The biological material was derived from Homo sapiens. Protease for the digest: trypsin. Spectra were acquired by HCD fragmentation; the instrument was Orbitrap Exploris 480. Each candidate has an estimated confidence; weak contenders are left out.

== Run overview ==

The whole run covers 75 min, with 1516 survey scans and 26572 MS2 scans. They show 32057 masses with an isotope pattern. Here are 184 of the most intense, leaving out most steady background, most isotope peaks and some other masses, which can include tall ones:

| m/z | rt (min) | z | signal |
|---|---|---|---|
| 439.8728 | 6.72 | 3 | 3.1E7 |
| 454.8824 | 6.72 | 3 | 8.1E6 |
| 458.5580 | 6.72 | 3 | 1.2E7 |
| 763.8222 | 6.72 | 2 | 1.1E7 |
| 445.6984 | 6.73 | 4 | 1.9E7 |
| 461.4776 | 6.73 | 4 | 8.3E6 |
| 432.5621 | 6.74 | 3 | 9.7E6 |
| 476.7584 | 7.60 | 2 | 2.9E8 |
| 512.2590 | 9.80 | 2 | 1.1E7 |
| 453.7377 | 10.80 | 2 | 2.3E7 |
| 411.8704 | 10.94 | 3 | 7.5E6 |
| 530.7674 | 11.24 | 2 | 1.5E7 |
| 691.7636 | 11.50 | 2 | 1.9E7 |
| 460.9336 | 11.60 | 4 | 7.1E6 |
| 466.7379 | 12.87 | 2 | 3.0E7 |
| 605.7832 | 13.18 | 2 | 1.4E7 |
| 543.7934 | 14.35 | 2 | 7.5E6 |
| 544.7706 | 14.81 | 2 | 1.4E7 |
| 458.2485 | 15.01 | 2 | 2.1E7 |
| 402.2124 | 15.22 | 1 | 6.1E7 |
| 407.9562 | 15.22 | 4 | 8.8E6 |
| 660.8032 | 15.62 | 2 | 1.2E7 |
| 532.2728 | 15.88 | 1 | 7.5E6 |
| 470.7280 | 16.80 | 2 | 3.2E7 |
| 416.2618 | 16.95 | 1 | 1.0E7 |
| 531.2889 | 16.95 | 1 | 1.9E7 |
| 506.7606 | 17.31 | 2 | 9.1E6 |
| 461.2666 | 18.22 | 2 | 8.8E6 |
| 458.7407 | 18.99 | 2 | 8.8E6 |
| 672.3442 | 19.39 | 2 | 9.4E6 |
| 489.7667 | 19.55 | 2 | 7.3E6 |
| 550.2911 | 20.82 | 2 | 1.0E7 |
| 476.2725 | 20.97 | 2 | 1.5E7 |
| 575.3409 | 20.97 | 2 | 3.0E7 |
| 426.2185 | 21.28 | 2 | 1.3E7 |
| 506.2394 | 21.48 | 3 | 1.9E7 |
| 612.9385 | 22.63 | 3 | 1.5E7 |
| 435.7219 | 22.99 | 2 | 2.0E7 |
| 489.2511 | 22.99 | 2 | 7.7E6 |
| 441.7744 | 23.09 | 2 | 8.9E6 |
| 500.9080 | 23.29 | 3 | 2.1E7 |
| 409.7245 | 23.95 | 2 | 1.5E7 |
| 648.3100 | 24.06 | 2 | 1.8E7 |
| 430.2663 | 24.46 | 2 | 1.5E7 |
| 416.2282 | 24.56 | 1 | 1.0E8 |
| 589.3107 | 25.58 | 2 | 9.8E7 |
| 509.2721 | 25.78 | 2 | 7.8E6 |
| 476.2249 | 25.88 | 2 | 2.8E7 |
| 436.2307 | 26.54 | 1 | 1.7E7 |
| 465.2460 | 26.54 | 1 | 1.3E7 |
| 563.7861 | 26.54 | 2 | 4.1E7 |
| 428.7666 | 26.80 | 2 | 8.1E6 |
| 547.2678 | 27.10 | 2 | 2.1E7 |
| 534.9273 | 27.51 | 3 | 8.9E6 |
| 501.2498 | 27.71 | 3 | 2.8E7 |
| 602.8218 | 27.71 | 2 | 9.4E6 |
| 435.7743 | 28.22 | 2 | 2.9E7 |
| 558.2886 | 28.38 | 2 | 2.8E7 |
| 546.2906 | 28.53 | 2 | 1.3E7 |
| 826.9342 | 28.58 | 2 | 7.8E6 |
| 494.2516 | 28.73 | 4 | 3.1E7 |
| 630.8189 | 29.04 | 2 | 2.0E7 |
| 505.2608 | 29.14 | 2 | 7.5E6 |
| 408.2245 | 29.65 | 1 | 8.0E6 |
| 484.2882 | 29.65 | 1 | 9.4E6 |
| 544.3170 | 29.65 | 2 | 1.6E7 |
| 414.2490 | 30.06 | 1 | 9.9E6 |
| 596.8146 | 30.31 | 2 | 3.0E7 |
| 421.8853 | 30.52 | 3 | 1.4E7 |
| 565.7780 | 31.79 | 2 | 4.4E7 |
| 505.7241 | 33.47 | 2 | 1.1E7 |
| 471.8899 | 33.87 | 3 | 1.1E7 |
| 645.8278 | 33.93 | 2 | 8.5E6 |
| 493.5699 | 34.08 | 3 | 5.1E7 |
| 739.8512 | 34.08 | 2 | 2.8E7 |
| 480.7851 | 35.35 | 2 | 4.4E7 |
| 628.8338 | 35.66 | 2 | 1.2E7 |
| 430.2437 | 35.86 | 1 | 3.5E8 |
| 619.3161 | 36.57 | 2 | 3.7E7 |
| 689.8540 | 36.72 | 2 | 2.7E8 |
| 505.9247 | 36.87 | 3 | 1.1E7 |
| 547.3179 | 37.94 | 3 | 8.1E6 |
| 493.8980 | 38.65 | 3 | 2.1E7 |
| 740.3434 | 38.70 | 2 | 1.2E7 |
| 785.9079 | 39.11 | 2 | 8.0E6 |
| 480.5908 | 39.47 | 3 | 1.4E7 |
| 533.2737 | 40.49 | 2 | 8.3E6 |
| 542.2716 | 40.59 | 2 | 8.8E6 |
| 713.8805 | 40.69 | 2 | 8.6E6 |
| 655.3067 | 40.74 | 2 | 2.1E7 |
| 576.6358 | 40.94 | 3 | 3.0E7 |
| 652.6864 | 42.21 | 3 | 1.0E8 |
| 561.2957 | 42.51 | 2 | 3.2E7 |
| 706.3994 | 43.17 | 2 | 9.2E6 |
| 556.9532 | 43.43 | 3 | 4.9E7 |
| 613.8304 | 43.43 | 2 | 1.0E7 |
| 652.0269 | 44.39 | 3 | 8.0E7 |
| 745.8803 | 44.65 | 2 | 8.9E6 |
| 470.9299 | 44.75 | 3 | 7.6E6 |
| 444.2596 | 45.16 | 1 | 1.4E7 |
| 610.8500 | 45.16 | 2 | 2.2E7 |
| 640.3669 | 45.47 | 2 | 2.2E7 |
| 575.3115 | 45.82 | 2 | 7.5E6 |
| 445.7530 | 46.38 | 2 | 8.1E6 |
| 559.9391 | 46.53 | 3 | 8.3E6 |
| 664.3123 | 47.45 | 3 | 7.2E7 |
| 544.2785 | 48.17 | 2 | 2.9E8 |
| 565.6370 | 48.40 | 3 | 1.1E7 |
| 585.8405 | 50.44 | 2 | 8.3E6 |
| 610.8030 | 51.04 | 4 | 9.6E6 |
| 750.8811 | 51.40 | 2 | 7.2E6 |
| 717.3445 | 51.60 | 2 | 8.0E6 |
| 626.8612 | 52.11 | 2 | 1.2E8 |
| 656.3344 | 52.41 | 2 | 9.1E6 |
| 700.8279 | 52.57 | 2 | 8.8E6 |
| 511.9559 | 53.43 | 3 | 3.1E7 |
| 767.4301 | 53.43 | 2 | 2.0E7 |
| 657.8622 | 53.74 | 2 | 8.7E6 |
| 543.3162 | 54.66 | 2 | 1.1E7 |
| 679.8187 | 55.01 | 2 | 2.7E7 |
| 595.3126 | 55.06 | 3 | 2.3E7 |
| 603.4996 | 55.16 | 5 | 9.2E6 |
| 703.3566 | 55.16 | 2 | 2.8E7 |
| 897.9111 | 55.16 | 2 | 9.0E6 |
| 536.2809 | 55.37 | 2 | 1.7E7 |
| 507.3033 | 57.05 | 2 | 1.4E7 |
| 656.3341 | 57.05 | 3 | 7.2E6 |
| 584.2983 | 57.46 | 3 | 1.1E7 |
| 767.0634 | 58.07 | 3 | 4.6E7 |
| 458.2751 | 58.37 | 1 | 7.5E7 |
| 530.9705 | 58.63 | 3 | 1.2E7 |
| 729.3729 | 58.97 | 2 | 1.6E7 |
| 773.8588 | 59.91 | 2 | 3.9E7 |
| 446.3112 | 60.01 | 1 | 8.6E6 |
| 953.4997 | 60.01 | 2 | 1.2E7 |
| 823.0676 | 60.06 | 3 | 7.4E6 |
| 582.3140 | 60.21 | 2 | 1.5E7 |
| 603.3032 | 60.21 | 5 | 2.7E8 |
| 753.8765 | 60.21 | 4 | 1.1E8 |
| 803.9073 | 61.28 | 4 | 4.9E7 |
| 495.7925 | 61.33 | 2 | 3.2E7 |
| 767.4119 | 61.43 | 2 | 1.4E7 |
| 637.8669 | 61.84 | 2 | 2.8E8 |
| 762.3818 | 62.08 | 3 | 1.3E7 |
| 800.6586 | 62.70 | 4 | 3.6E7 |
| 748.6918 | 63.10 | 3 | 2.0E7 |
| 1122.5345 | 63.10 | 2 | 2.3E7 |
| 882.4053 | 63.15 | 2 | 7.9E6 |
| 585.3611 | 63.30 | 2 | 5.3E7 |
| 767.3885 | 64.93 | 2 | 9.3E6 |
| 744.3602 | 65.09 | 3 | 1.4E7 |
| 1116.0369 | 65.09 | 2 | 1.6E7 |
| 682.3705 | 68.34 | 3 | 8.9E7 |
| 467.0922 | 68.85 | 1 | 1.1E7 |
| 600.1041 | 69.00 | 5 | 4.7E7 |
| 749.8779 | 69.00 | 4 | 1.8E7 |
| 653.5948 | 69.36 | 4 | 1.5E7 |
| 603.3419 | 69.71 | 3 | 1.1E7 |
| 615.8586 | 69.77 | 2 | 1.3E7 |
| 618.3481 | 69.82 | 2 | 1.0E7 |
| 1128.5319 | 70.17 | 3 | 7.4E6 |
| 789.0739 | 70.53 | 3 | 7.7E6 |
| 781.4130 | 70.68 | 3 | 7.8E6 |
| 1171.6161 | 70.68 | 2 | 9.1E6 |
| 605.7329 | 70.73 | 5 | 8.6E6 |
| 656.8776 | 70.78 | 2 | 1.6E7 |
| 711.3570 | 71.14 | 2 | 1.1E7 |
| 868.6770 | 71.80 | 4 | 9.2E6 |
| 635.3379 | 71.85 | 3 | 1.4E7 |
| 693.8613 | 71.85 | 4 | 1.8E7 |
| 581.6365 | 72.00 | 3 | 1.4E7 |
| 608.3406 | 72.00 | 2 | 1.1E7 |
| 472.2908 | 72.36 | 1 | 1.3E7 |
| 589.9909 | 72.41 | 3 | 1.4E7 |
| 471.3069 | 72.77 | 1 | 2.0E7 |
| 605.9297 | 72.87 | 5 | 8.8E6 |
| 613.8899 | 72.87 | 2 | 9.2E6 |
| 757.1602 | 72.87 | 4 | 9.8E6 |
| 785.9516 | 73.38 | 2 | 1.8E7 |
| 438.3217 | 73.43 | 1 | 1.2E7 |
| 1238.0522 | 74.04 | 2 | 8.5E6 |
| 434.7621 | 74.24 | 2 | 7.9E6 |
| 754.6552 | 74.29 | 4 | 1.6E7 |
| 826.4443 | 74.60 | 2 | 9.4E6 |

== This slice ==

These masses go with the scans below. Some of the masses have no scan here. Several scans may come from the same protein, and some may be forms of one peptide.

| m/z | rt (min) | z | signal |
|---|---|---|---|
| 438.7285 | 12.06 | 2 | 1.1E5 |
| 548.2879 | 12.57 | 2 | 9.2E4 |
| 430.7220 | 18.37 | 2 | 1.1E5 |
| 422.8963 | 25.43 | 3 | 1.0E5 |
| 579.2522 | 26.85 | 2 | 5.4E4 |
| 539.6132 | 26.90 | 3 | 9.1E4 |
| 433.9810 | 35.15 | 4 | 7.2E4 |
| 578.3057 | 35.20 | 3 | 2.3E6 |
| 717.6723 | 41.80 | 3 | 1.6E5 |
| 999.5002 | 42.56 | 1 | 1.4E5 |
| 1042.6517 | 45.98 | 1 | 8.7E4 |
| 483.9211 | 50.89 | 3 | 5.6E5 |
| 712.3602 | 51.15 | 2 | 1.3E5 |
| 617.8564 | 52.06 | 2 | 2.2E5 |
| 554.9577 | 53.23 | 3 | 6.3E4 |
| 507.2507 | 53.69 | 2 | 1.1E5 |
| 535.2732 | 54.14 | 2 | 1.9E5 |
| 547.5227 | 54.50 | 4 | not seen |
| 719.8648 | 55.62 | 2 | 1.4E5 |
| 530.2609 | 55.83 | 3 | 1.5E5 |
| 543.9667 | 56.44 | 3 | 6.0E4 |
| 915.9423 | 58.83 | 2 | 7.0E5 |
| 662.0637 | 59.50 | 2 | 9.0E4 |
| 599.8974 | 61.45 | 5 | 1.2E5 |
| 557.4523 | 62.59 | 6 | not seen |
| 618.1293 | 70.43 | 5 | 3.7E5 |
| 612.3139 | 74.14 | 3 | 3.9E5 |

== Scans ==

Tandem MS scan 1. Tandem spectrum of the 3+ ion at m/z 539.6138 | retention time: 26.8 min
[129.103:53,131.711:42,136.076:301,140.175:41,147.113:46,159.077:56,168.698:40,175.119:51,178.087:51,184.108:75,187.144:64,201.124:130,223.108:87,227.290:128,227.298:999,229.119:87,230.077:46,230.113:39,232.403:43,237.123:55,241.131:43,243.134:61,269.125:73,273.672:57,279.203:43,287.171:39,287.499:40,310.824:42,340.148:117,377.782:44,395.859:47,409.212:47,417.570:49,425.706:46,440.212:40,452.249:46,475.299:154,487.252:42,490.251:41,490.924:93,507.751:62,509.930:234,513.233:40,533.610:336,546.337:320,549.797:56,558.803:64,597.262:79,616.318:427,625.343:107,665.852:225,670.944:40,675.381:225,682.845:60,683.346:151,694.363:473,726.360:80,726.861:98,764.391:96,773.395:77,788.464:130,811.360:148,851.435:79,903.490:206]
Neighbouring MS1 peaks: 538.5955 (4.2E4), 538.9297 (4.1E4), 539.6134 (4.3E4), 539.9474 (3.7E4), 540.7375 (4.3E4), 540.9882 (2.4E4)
Fragment annotation: y1 (147.113) | y4 (475.299) | y5 (546.337) | y5++ (273.672) | y6 (675.381) | y7 (788.464) | y8 (903.490) | y8++ (452.249) | y10++ (558.803) | y11++ (616.318) | y12++ (665.852) | y13++ (694.363) | y15++ (773.395) | b3 (230.113) | y1-H2O (129.103) | y10-H2O++ (549.797) | y15-H2O++ (764.391) | b4-H2O (269.125) | b7-H2O (597.262) | b9-H2O (811.360) | b15-H2O++ (726.861) | precursor-H2O+++ (533.610) | internal GT (159.077) | internal DL-CO (201.124) | internal DL (229.119) | internal DN (230.077) | internal LE (243.134)
Putative IDs:
1. AGTGVDNVDLEAATRK | 0.99

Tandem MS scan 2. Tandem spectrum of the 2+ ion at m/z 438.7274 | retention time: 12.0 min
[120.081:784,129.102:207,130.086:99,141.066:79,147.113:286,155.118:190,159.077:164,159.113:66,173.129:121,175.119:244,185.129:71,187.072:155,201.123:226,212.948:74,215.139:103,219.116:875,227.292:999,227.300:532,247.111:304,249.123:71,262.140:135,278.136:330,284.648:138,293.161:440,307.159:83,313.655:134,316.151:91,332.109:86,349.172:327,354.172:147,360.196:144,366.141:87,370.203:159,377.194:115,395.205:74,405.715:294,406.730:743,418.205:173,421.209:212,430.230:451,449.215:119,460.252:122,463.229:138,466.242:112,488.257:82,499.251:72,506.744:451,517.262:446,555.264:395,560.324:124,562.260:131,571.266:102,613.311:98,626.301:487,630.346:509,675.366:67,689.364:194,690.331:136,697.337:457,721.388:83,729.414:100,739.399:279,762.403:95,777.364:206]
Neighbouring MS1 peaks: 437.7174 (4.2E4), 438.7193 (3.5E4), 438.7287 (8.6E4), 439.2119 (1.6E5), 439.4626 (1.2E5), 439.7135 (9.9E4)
Fragment annotation: y1 (147.113) | y2 (262.140) | y4 (430.230) | y5 (517.262) | y6 (630.346) | y7 (729.414) | b2 (247.111) | b3 (360.196) | y1-H2O (129.102) | y1-NH3 (130.086) | y3-NH3 (316.151) | y5-H2O (499.251) | a2 (219.116) | precursor-CH4SO++ (406.730)
Putative IDs:
1. M(ox)VLSPADK | 0.99

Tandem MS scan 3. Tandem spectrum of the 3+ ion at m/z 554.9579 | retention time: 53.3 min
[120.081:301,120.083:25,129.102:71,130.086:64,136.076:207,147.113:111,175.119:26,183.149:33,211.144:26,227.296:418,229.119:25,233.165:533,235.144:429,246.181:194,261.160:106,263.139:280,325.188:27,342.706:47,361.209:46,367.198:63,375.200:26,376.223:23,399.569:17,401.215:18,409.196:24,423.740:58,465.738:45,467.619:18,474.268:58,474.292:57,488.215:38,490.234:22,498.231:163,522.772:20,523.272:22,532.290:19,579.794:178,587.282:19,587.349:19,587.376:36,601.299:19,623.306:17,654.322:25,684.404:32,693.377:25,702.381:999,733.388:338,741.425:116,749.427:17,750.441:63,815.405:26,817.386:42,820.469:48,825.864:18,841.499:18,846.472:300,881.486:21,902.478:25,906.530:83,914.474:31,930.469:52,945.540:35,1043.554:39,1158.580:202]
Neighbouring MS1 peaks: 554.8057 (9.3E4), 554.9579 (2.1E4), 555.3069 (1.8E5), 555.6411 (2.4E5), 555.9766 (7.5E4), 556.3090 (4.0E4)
Fragment annotation: y1 (147.113) | y2 (246.181) | y6 (702.381) | y7 (817.386) | y7++ (409.196) | y8 (930.469) | y8++ (465.738) | y10 (1158.580) | y10++ (579.794) | b6 (733.388) | b6++ (367.198) | b7 (846.472) | b7++ (423.740) | y1-H2O (129.102) | y1-NH3 (130.086) | internal ID (229.119) | Imm-F (120.081)
Putative IDs:
1. QTFKIDIDPEETVK | 0.65
2. none of these | 0.35

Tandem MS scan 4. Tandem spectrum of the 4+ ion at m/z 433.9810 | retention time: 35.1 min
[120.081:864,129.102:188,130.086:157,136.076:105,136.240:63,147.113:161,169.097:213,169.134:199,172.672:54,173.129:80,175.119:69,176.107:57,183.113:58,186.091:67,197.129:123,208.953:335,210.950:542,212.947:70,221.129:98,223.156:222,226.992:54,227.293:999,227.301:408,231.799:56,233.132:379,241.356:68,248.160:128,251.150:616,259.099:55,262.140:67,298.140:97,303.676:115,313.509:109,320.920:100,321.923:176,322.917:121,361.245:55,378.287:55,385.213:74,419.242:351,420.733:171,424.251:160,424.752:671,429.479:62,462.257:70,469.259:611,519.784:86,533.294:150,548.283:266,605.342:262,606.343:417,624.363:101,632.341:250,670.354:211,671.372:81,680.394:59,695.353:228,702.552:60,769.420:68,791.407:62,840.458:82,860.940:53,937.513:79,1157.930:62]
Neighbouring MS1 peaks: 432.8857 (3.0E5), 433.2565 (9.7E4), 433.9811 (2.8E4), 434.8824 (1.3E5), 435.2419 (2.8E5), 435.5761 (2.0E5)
Fragment annotation: y1 (147.113) | y2 (262.140) | y4 (462.257) | y5 (533.294) | y6 (670.354) | y7 (769.420) | y7++ (385.213) | y8 (840.458) | y8++ (420.733) | y9 (937.513) | y9++ (469.259) | y10++ (519.784) | b2 (251.150) | b4 (419.242) | b5 (548.283) | b6 (695.353) | y1-H2O (129.102) | y1-NH3 (130.086) | a2 (223.156) | precursor-H2O++++ (429.479) | internal PAE (298.140) | Imm-F (120.081)
Putative IDs:
1. HLPAEFTPAVHASLDK | 0.99

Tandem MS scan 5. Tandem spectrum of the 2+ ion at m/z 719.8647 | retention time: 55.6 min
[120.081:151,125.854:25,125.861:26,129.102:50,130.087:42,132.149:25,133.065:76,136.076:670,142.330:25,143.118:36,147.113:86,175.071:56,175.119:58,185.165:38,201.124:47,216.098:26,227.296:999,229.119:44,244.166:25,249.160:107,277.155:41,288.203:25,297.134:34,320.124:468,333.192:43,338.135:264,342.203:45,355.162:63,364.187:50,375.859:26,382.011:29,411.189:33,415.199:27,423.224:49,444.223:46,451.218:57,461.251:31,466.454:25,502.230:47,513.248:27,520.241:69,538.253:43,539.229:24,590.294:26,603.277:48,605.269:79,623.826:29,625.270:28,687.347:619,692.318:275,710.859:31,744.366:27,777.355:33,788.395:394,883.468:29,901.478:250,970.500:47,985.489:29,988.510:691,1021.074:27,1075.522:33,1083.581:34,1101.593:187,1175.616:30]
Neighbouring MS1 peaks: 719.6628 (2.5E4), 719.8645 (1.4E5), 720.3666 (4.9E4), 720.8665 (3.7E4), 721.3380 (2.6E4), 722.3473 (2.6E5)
Fragment annotation: y1 (147.113) | y2 (333.192) | y3 (461.251) | y4 (590.294) | y5 (687.347) | y6 (788.395) | y7 (901.478) | y8 (988.510) | y9 (1101.593) | b2 (175.071) | b3 (338.135) | b4 (451.218) | b5 (538.253) | y1-H2O (129.102) | y1-NH3 (130.087) | y3-NH3 (444.223) | y7-H2O (883.468) | y8-H2O (970.500) | y9-H2O (1083.581) | y10-H2O++ (623.826) | b3-H2O (320.124) | b5-H2O (520.241) | a4 (423.224) | precursor-H2O++ (710.859) | internal LS (201.124) | internal YL-CO (249.160) | internal YL (277.155) | internal PEQ (355.162) | internal SYL (364.187) | Imm-Y (136.076)
Putative IDs:
1. SSYLSLTPEQWK | 0.99

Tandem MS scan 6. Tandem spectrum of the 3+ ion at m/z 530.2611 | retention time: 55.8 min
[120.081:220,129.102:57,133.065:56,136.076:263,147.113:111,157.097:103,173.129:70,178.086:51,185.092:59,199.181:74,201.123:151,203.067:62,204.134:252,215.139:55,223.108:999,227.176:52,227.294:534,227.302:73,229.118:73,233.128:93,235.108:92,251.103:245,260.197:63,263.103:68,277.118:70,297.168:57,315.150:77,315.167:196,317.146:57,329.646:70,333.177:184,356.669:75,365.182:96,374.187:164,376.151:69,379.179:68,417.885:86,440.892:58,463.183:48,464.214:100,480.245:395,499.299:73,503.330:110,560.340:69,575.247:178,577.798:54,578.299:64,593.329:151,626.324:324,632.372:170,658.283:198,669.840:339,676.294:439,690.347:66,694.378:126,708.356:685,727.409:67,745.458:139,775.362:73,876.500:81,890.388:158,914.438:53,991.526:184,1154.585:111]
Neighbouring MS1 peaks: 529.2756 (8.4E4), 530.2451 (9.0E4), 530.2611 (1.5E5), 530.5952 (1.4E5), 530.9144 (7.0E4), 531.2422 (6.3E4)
Fragment annotation: y1 (147.113) | y4 (503.330) | y5 (632.372) | y6 (745.458) | y7 (876.500) | y8 (991.526) | y9 (1154.585) | y9++ (577.798) | y10++ (626.324) | y10+++ (417.885) | y11++ (669.840) | b2 (251.103) | y1-H2O (129.102) | a2 (223.108) | internal PYD (376.151) | internal SPYD (463.183) | Imm-Y (136.076) | y9++ isotope (578.299)
Putative IDs:
1. SYSPYDMLESIRK | 0.99

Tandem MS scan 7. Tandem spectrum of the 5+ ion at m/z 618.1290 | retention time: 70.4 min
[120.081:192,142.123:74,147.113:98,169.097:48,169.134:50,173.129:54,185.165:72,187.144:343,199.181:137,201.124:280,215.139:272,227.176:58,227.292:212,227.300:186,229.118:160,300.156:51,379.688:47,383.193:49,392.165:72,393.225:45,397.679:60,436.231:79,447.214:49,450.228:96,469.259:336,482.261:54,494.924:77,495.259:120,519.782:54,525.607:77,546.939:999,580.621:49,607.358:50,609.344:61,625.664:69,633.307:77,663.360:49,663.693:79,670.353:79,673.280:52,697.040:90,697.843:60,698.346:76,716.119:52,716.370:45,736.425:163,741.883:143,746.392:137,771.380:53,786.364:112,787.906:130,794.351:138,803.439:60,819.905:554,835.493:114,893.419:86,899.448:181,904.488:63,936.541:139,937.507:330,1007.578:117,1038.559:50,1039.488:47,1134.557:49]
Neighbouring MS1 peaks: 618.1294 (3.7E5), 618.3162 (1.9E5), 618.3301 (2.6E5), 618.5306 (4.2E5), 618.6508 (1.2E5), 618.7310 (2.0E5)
Fragment annotation: y1 (147.113) | y6 (670.353) | y9 (937.507) | y9++ (469.259) | y10 (1038.559) | y10++ (519.782) | y14++ (741.883) | y14+++ (494.924) | y18+++ (625.664) | y19+++ (663.360) | y20+++ (697.040) | b2 (227.176) | b5 (673.280) | b6 (786.364) | b7 (899.448) | b7++ (450.228) | b13++ (746.392) | a2 (199.181) | internal LAAH (393.225) | Imm-F (120.081) | y14+++ isotope (495.259) | y19+++ isotope (663.693)
Putative IDs:
1. LLSHC(cys)LLVTLAAHLPAEFTPAVHASLDK | 0.40
2. none of these | 0.60

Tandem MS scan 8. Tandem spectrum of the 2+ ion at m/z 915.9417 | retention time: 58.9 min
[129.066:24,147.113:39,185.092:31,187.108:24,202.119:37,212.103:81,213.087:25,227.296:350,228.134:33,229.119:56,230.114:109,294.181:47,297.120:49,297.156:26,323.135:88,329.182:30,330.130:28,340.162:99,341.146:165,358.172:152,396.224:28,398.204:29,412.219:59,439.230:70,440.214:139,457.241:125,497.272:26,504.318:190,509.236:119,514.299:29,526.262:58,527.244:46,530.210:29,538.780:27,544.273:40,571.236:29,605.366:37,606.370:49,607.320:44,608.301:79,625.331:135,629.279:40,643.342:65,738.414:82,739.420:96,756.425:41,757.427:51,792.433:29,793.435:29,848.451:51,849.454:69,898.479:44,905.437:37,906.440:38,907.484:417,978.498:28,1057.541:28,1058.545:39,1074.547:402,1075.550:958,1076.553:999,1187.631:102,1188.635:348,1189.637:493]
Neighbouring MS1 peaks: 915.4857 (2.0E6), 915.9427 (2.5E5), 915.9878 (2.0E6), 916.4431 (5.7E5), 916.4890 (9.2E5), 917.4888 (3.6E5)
Fragment annotation: y4 (514.299) | y5 (643.342) | y7 (905.437) | b2 (229.119) | b6 (629.279) | y4-NH3 (497.272) | y5-H2O (625.331) | y9-H2O++ (544.273) | y7 isotope (906.440)
Putative IDs:
1. VEEEAAPSIFDEPLER | 0.90
Likely co-fragmented peptide: QTQVSVLPEGGETPLFK (2+), giving y1 (147.113) | b2 (230.114) | y2 (294.181) | b3 (358.172) | b4 (457.241) | y4 (504.318) | y5 (605.366) | b7 (756.425) | y8 (848.451) | y10 (1074.547) | y11 (1187.631)

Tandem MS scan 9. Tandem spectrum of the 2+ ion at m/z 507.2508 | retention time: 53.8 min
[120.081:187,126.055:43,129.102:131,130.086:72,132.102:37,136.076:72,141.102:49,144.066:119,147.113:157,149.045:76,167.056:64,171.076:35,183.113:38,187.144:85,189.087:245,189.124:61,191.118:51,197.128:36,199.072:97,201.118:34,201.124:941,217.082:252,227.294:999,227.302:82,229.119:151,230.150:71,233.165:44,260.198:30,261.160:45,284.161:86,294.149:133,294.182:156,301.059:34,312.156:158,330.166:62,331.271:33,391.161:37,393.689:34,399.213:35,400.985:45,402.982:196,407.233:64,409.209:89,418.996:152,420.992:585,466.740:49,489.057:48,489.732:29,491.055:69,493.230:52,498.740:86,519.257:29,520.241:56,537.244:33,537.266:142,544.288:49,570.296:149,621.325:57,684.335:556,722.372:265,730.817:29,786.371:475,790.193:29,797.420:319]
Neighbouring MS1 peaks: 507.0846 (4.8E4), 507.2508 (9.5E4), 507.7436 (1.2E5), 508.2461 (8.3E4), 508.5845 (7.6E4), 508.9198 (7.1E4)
Fragment annotation: y1 (147.113) | y2 (294.182) | y3 (409.209) | y4 (537.266) | y5 (684.335) | y6 (797.420) | y6++ (399.213) | b2 (217.082) | b3 (330.166) | y1-H2O (129.102) | y1-NH3 (130.086) | y4-H2O (519.257) | y4-NH3 (520.241) | b2-H2O (199.072) | b3-H2O (312.156) | a2 (189.087) | precursor-NH3++ (498.740) | internal FQD (391.161) | Imm-F (120.081)
Putative IDs:
1. DTLFQDFK | 0.99

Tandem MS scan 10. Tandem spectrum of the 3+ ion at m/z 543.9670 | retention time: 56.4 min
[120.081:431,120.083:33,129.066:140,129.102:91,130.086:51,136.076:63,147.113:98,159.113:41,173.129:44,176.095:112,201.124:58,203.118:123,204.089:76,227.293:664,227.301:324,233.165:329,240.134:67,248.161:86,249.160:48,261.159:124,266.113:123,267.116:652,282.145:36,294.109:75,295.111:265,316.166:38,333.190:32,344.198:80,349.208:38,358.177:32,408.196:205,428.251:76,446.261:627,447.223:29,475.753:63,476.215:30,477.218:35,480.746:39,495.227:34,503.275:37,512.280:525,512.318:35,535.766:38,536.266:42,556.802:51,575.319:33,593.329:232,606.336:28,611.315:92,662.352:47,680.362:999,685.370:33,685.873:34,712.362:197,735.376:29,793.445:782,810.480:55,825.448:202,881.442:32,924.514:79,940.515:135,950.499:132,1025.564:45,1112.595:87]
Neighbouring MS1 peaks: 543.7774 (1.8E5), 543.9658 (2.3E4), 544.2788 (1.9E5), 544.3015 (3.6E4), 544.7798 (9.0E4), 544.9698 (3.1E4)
Fragment annotation: y4 (611.315) | y5 (712.362) | y6 (825.448) | y7 (924.514) | y8 (1025.564) | y9 (1112.595) | y9++ (556.802) | y10++ (606.336) | y12++ (685.370) | b2 (261.159) | a2 (233.165) | Imm-F (120.081) | Imm-Y (136.076) | y12++ isotope (685.873)
Putative IDs:
1. FLASVSTVLTSK(cm)YR | 0.70
2. none of these | 0.30

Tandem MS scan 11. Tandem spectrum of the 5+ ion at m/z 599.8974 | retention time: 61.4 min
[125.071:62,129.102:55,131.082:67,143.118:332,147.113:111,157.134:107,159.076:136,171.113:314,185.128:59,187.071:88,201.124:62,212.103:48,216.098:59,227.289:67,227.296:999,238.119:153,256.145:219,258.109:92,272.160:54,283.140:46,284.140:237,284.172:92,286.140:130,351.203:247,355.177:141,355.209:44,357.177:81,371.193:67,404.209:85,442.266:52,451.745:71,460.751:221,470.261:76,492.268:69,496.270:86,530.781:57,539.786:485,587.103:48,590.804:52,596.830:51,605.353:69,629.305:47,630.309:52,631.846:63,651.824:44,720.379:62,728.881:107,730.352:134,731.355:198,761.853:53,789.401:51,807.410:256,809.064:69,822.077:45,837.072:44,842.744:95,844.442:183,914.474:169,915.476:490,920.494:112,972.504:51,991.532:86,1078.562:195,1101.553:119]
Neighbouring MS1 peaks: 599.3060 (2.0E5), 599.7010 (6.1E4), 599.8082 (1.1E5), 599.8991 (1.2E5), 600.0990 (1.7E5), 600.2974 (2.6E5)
Fragment annotation: y1 (147.113) | y2 (284.172) | y3 (355.209) | y4 (492.268) | y5 (605.353) | y6 (720.379) | y7 (807.410) | y7++ (404.209) | y8 (920.494) | y8++ (460.751) | y9 (991.532) | y9++ (496.270) | y10 (1078.562) | y10++ (539.786) | y12++ (631.846) | y14++ (728.881) | y23+++ (809.064) | y24+++ (842.744) | b2 (171.113) | b3 (286.140) | b4 (357.177) | b5 (470.261) | y1-H2O (129.102) | y7-H2O (789.401) | y8-H2O++ (451.745) | y10-H2O++ (530.781) | b15-NH3++ (761.853) | a2 (143.118) | a5 (442.266) | internal SA-CO (131.082) | internal AL-CO (157.134) | internal SA (159.076) | internal AL (185.128) | internal AD (187.071) | internal LS (201.124) | internal TN (216.098) | internal ADA (258.109) | internal ALS (272.160) | internal ADAL (371.193)
Putative IDs:
1. VADALTNAVAHVDDM(ox)PN(-nh3)ALSALSDLHAHK | 0.60
2. VADALTN(-nh3)AVAHVDDM(ox)PNALSALSDLHAHK | 0.05
3. none of these | 0.35
Same sequence; the site is what is uncertain.

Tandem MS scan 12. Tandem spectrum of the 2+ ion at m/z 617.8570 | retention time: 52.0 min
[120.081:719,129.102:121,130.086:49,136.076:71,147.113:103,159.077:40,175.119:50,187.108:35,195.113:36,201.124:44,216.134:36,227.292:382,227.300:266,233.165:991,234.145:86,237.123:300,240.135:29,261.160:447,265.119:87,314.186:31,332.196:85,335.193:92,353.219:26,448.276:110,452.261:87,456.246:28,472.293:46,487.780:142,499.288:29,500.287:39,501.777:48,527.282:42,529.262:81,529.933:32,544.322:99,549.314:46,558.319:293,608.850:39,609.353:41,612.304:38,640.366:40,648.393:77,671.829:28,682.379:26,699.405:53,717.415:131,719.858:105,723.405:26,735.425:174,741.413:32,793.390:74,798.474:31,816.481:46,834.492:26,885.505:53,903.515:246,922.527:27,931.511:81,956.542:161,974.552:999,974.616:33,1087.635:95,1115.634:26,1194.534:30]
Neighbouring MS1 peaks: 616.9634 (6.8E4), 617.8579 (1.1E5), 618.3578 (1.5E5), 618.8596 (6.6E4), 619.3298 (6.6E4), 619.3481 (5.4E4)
Fragment annotation: y1 (147.113) | y2 (234.145) | y3 (335.193) | y4 (448.276) | y6 (648.393) | y7 (717.415) | y8 (816.481) | y9 (903.515) | y9++ (452.261) | y10 (974.552) | y10++ (487.780) | y11 (1087.635) | y11++ (544.322) | b2 (261.160) | b3 (332.196) | y1-H2O (129.102) | y1-NH3 (130.086) | y2-H2O (216.134) | y7-H2O (699.405) | y8-H2O (798.474) | y9-H2O (885.505) | y10-H2O (956.542) | b3-H2O (314.186) | b5-H2O (500.287) | a2 (233.165) | precursor-H2O++ (608.850) | internal AS (159.077) | internal SV (187.108) | internal TV (201.124) | Imm-F (120.081) | precursor-H2O++ isotope (609.353)
Putative IDs:
1. FLASVS(-h2o)TVLTSK | 0.75
2. FLAS(-h2o)VSTVLTSK | 0.10
3. none of these | 0.15
Same sequence; the site is what is uncertain.

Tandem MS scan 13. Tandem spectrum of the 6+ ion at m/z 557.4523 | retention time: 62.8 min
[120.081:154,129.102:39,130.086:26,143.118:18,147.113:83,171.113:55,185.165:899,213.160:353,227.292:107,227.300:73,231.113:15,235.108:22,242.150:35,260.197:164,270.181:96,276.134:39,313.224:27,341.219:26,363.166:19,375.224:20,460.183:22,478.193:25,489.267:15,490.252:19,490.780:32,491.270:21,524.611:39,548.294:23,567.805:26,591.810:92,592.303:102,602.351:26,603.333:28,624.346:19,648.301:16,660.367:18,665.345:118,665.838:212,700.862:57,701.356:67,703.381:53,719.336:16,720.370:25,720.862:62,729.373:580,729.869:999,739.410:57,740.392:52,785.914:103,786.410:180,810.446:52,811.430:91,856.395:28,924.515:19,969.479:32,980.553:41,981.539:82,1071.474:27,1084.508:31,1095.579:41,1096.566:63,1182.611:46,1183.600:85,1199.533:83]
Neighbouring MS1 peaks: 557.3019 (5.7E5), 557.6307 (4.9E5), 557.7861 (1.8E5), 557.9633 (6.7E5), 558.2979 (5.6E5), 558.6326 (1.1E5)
Fragment annotation: y9++ (567.805) | y10++ (624.346) | y12++ (703.381) | b2 (171.113) | a2 (143.118)
Putative IDs:
1. VADALTNAVAHVDDM(ox)PNALSALSDLHAHK(cm)LR | 0.30
2. none of these | 0.70

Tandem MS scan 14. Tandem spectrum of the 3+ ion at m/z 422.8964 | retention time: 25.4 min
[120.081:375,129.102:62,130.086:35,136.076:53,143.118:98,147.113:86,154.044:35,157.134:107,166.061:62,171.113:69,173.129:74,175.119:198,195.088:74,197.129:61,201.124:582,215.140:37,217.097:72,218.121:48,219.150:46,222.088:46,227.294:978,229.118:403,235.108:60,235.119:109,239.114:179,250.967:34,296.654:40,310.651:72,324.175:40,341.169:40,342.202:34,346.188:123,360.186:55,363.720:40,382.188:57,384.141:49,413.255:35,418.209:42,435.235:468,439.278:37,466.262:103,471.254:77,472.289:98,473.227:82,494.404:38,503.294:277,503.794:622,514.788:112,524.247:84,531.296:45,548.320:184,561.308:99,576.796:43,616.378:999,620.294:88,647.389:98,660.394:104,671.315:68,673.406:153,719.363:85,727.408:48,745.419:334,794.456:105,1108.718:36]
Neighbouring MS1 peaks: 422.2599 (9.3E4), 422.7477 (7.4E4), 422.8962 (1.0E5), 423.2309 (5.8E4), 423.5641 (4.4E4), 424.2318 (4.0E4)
Fragment annotation: y1 (175.119) | y3 (435.235) | y3++ (218.121) | y4 (548.320) | y5 (647.389) | y6 (794.456) | y7++ (466.262) | y8++ (514.788) | b2 (239.114) | b4 (473.227) | b5 (620.294) | b5++ (310.651) | b6 (719.363) | b6++ (360.186) | y3-NH3 (418.209) | y4-NH3 (531.296) | internal PHF (382.188) | Imm-F (120.081) | Imm-Y (136.076)
Putative IDs:
1. THPHFVIPYR | 0.99

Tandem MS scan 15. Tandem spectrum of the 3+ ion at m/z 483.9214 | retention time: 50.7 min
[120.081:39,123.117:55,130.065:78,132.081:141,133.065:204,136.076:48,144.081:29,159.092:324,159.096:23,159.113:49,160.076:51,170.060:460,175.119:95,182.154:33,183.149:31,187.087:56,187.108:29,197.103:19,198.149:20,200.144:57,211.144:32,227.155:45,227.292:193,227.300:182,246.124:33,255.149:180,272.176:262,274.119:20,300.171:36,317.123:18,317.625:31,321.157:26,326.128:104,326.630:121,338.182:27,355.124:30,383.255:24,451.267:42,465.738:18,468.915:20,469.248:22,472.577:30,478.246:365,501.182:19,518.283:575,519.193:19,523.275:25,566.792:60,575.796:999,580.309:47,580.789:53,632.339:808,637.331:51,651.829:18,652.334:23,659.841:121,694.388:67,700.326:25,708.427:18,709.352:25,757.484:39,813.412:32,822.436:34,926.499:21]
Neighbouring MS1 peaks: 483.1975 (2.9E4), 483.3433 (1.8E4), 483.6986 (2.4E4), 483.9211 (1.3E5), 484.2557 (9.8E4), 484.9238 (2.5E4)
Fragment annotation: y1 (175.119) | y2 (338.182) | y3 (451.267) | y4 (580.309) | y5 (709.352) | y6 (822.436) | y8++ (518.283) | y9++ (575.796) | y10++ (632.339) | b2 (300.171) | y2-NH3 (321.157) | y9-H2O++ (566.792) | a2 (272.176) | precursor-NH3+++ (478.246) | Imm-Y (136.076) | Imm-W (159.092)
Putative IDs:
1. WIDGRLEELYR | 0.99

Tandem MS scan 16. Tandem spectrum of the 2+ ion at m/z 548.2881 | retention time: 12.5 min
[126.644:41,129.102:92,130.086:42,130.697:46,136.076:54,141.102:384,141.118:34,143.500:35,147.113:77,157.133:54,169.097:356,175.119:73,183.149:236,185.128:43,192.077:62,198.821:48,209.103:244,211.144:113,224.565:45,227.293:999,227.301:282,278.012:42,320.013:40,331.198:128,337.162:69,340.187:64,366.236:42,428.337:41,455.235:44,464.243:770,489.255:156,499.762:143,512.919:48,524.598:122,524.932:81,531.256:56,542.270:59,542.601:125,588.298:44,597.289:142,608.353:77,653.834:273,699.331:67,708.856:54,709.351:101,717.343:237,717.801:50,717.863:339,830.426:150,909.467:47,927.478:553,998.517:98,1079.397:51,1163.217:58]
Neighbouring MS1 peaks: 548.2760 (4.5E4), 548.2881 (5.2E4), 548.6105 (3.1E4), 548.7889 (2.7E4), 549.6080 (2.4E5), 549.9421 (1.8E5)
Fragment annotation: y1 (147.113) | y3 (331.198) | y5 (588.298) | y6 (717.343) | y7 (830.426) | y8 (927.478) | y8++ (464.243) | y9 (998.517) | y9++ (499.762) | b2 (169.097) | y1-H2O (129.102) | y1-NH3 (130.086) | y6-H2O (699.331) | y8-H2O (909.467) | y8-H2O++ (455.235) | a2 (141.102) | internal PI-CO (183.149) | internal PI (211.144) | internal PIE (340.187) | internal PIEQE (597.289)
Putative IDs:
1. PAPIEQEPSK | 0.99

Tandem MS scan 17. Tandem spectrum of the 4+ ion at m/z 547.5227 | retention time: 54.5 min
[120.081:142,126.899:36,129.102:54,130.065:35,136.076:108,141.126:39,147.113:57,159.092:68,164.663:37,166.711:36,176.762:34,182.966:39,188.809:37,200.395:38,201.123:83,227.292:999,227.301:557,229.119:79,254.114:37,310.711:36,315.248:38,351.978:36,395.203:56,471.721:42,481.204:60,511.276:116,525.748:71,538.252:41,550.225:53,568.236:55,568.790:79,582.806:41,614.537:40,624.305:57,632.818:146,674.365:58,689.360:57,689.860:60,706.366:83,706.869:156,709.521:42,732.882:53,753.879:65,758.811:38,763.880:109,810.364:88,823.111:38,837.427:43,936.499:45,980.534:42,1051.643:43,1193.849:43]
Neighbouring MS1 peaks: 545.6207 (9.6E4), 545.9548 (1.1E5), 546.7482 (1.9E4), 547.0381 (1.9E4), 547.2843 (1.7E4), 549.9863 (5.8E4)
Fragment annotation: y3 (395.203) | y8++ (511.276) | y9++ (568.790) | y10++ (632.818) | y11++ (689.360) | y12++ (753.879) | b4 (481.204) | b5 (568.236) | b7 (810.364) | y10-NH3++ (624.305) | b5-H2O (550.225) | Imm-Y (136.076) | y11++ isotope (689.860)
Putative IDs:
1. EHDVSLEIQDLRLEDYGR | 0.90

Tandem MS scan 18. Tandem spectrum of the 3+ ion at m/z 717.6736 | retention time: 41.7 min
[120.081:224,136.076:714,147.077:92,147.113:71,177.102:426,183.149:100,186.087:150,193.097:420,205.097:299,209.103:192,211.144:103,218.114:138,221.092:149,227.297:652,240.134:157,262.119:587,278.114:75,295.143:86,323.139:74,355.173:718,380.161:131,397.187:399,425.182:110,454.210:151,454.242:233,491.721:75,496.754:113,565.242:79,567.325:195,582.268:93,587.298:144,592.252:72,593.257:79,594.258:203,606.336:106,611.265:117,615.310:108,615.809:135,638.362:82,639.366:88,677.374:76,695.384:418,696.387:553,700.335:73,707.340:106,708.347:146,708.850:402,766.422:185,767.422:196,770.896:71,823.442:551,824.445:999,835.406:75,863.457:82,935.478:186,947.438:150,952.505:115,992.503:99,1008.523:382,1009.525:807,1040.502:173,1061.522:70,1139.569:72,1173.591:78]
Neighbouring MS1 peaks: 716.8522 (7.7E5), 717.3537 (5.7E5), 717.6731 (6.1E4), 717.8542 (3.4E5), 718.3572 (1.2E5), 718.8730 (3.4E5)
Fragment annotation: y1 (147.113) | y5 (594.258) | y6 (707.340) | y7 (835.406) | y8++ (491.721) | y17++ (947.438) | b3-H2O (240.134)
Putative IDs:
1. ASVPTIQDQASAM(ox)QLSQ(deam)C(cam)AK | 0.75
2. none of these | 0.25

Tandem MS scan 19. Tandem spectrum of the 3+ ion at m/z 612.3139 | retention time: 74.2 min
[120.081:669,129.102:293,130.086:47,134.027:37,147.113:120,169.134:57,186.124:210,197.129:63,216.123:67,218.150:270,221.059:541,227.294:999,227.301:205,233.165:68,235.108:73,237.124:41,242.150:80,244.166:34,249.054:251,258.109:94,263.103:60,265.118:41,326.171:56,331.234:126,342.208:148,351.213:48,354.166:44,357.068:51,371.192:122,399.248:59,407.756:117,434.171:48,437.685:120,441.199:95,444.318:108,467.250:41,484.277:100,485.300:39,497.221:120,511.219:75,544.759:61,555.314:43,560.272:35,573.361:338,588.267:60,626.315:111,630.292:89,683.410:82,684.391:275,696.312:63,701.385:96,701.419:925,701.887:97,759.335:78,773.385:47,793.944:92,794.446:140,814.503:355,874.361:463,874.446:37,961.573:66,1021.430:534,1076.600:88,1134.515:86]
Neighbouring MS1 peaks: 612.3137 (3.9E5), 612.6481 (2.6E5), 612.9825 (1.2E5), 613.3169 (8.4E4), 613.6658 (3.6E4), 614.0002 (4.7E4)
Fragment annotation: nothing assigned
Putative IDs: unidentified

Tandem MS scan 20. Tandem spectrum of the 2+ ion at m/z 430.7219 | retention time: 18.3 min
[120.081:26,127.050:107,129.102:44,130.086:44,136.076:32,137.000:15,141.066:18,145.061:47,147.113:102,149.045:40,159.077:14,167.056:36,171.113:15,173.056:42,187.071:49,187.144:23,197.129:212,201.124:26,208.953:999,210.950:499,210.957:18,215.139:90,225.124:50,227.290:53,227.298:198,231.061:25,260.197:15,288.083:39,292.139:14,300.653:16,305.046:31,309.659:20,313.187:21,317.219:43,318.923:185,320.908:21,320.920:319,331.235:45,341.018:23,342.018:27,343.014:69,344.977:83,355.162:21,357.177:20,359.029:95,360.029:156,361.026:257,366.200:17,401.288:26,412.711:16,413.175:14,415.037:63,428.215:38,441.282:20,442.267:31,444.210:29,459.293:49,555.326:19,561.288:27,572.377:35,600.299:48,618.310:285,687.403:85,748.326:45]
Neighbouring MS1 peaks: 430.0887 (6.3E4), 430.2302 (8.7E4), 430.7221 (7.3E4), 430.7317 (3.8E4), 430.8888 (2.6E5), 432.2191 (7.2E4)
Fragment annotation: y1 (147.113) | y2 (260.197) | y3 (317.219) | y5 (561.288) | y6 (618.310) | y6++ (309.659) | y7++ (366.200) | y1-H2O (129.102) | y1-NH3 (130.086) | y6-H2O (600.299) | y6-H2O++ (300.653) | b2-H2O (225.124) | a2 (215.139)
Putative IDs:
1. ELGEDGLK | 0.90
Likely co-fragmented peptide: GDDLQAIK (2+), giving b2 (173.056) | b3 (288.083) | y3 (331.235) | y4 (459.293) | y5 (572.377) | y6 (687.403)

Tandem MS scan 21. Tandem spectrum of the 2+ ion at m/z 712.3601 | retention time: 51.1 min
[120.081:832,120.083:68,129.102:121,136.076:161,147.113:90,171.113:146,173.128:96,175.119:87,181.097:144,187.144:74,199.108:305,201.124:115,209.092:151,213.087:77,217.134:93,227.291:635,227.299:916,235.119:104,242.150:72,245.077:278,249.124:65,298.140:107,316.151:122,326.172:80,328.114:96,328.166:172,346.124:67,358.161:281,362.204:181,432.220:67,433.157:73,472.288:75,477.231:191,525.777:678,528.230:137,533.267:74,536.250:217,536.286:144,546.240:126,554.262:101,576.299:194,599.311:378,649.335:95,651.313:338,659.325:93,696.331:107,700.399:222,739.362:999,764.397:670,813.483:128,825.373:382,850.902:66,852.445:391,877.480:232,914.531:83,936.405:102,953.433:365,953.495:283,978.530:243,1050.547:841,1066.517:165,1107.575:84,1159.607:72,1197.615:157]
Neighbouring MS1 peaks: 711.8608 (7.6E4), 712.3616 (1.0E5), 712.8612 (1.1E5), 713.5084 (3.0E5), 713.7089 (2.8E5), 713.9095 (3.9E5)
Fragment annotation: y1 (147.113) | y3 (362.204) | y4 (477.231) | y5 (576.299) | y6 (739.362) | y7 (852.445) | y8 (953.495) | y9 (1050.547) | y9++ (525.777) | y10 (1197.615) | y10++ (599.311) | y1-H2O (129.102) | b2-H2O (209.092) | b5-H2O (554.262) | a2 (199.108) | Imm-F (120.081) | Imm-Y (136.076)
Putative IDs:
1. EPFPTIYVDSQK | 0.99

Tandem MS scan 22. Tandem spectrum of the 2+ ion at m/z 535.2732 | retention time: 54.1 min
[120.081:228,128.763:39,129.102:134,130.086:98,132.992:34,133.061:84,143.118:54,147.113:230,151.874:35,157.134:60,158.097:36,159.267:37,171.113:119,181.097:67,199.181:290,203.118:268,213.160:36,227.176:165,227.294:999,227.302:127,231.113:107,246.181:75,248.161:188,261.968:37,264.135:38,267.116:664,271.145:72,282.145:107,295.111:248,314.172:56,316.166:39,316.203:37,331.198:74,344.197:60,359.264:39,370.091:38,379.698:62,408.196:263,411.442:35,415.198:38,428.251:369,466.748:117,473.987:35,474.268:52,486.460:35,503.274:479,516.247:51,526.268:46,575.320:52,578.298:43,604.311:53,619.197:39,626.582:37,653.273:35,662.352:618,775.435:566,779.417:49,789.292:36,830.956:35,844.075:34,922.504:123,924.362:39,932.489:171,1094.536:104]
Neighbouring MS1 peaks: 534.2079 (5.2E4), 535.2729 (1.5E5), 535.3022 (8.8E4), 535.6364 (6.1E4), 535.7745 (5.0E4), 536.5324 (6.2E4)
Fragment annotation: y1 (147.113) | y2 (248.161) | y3 (331.198) | y4 (428.251) | y5 (575.320) | y6 (662.352) | y7 (775.435) | y8 (922.504) | b2 (295.111) | b3 (408.196) | y1-H2O (129.102) | y1-NH3 (130.086) | y3-NH3 (314.172) | b2-CH4SO (231.113) | b3-CH4SO (344.197) | b5-CH4SO (578.298) | a2 (267.116) | precursor-CH4SO++ (503.274) | precursor-H2O++ (526.268) | internal PT(-h2o) (181.097) | internal PT(-h2o)T-H2O (264.135) | internal PT(-h2o)T (282.145) | internal SFPT(-h2o) (415.198) | Imm-F (120.081)
Putative IDs:
1. M(ox)FLSFPT(-h2o)TK | 0.85
2. none of these | 0.15

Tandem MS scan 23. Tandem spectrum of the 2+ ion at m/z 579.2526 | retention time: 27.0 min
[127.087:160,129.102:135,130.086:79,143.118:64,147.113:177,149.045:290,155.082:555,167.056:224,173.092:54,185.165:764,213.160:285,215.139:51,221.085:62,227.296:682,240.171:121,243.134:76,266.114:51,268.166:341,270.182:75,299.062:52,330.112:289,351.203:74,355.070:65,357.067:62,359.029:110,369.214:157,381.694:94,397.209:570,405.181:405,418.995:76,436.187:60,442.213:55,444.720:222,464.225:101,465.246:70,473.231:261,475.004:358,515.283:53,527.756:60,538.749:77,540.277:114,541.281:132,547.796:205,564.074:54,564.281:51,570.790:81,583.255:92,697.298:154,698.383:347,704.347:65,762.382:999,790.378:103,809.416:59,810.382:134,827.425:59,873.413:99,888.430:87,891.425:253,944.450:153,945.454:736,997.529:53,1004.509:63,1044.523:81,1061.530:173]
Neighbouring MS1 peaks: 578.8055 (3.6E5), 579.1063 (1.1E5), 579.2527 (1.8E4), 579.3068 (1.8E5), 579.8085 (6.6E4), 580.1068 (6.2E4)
Fragment annotation: y1 (147.113) | y3 (436.187) | y4 (583.255) | y5 (697.298) | y6 (810.382) | y1-H2O (129.102) | y1-NH3 (130.086) | b3-H2O (330.112) | b4-CH4SO (397.209) | a2 (173.092)
Putative IDs:
1. EAM(ox)LNFC(cam)EK | 0.90

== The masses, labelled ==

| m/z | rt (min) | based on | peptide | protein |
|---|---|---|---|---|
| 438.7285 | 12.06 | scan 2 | M(ox)VLSPADK | HBA1 (or a close relative) |
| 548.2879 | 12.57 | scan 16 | PAPIEQEPSK | SARS1 |
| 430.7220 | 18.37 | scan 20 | ELGEDGLK | ALDH1B1 |
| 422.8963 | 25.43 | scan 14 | THPHFVIPYR | APP |
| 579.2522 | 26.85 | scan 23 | EAM(ox)LNFC(cam)EK | LMOD1 |
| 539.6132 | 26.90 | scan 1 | AGTGVDNVDLEAATRK | PHGDH |
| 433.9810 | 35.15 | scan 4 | HLPAEFTPAVHASLDK | HBA1 (or a close relative) |
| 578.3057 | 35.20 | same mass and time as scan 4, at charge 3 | HLPAEFTPAVHASLDK | HBA1 (or a close relative) |
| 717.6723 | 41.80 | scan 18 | ASVPTIQDQASAM(ox)QLSQ(deam)C(cam)AK (uncertain) | TLN1, if the peptide is right |
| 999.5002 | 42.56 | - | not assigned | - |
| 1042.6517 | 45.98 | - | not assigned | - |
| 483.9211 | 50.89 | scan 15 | WIDGRLEELYR | PPP1R14A |
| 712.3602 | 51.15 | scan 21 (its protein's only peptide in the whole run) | EPFPTIYVDSQK | NARS1 (rests on one peptide) |
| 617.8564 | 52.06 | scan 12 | FLASVS(-h2o)TVLTSK (site uncertain) | HBA1 (or a close relative) |
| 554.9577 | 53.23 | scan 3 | QTFKIDIDPEETVK (uncertain) | RAD23B, if the peptide is right |
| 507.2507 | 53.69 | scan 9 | DTLFQDFK | MYO1D |
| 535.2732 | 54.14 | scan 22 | M(ox)FLSFPT(-h2o)TK | HBA1 (or a close relative) |
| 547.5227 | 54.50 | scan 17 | EHDVSLEIQDLRLEDYGR | HAPLN3 |
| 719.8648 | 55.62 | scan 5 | SSYLSLTPEQWK | IGLC2 (or a close relative) |
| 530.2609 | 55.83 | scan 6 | SYSPYDMLESIRK | ANXA2 (or a close relative) |
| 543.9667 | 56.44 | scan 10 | FLASVSTVLTSK(cm)YR (uncertain) | HBA1 (or a close relative), if the peptide is right |
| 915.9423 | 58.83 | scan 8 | VEEEAAPSIFDEPLER | LMOD1 |
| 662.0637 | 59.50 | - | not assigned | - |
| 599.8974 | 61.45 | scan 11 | VADALTNAVAHVDDM(ox)PN(-nh3)ALSALSDLHAHK (uncertain) | HBA1 (or a close relative), if the peptide is right |
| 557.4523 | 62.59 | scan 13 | VADALTNAVAHVDDM(ox)PNALSALSDLHAHK(cm)LR (only a guess) | HBA1 (or a close relative), if the peptide is right |
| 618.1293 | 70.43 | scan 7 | LLSHC(cys)LLVTLAAHLPAEFTPAVHASLDK (only a guess) | HBA1 (or a close relative), if the peptide is right |
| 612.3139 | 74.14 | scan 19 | not assigned | - |

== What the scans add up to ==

- Scans 2, 4, 12 and 22: 4 peptides of Hemoglobin subunit alpha (HBA1, P69905). These scans cover residues 1-8, 33-41 and 113-140 of its 142 residues. Scans 7, 10, 11 and 13 may belong here too.
- Scans 8 and 23: 2 peptides of Leiomodin-1 (LMOD1, P29536). These scans cover residues 66-74 and 309-324 of its 600 residues.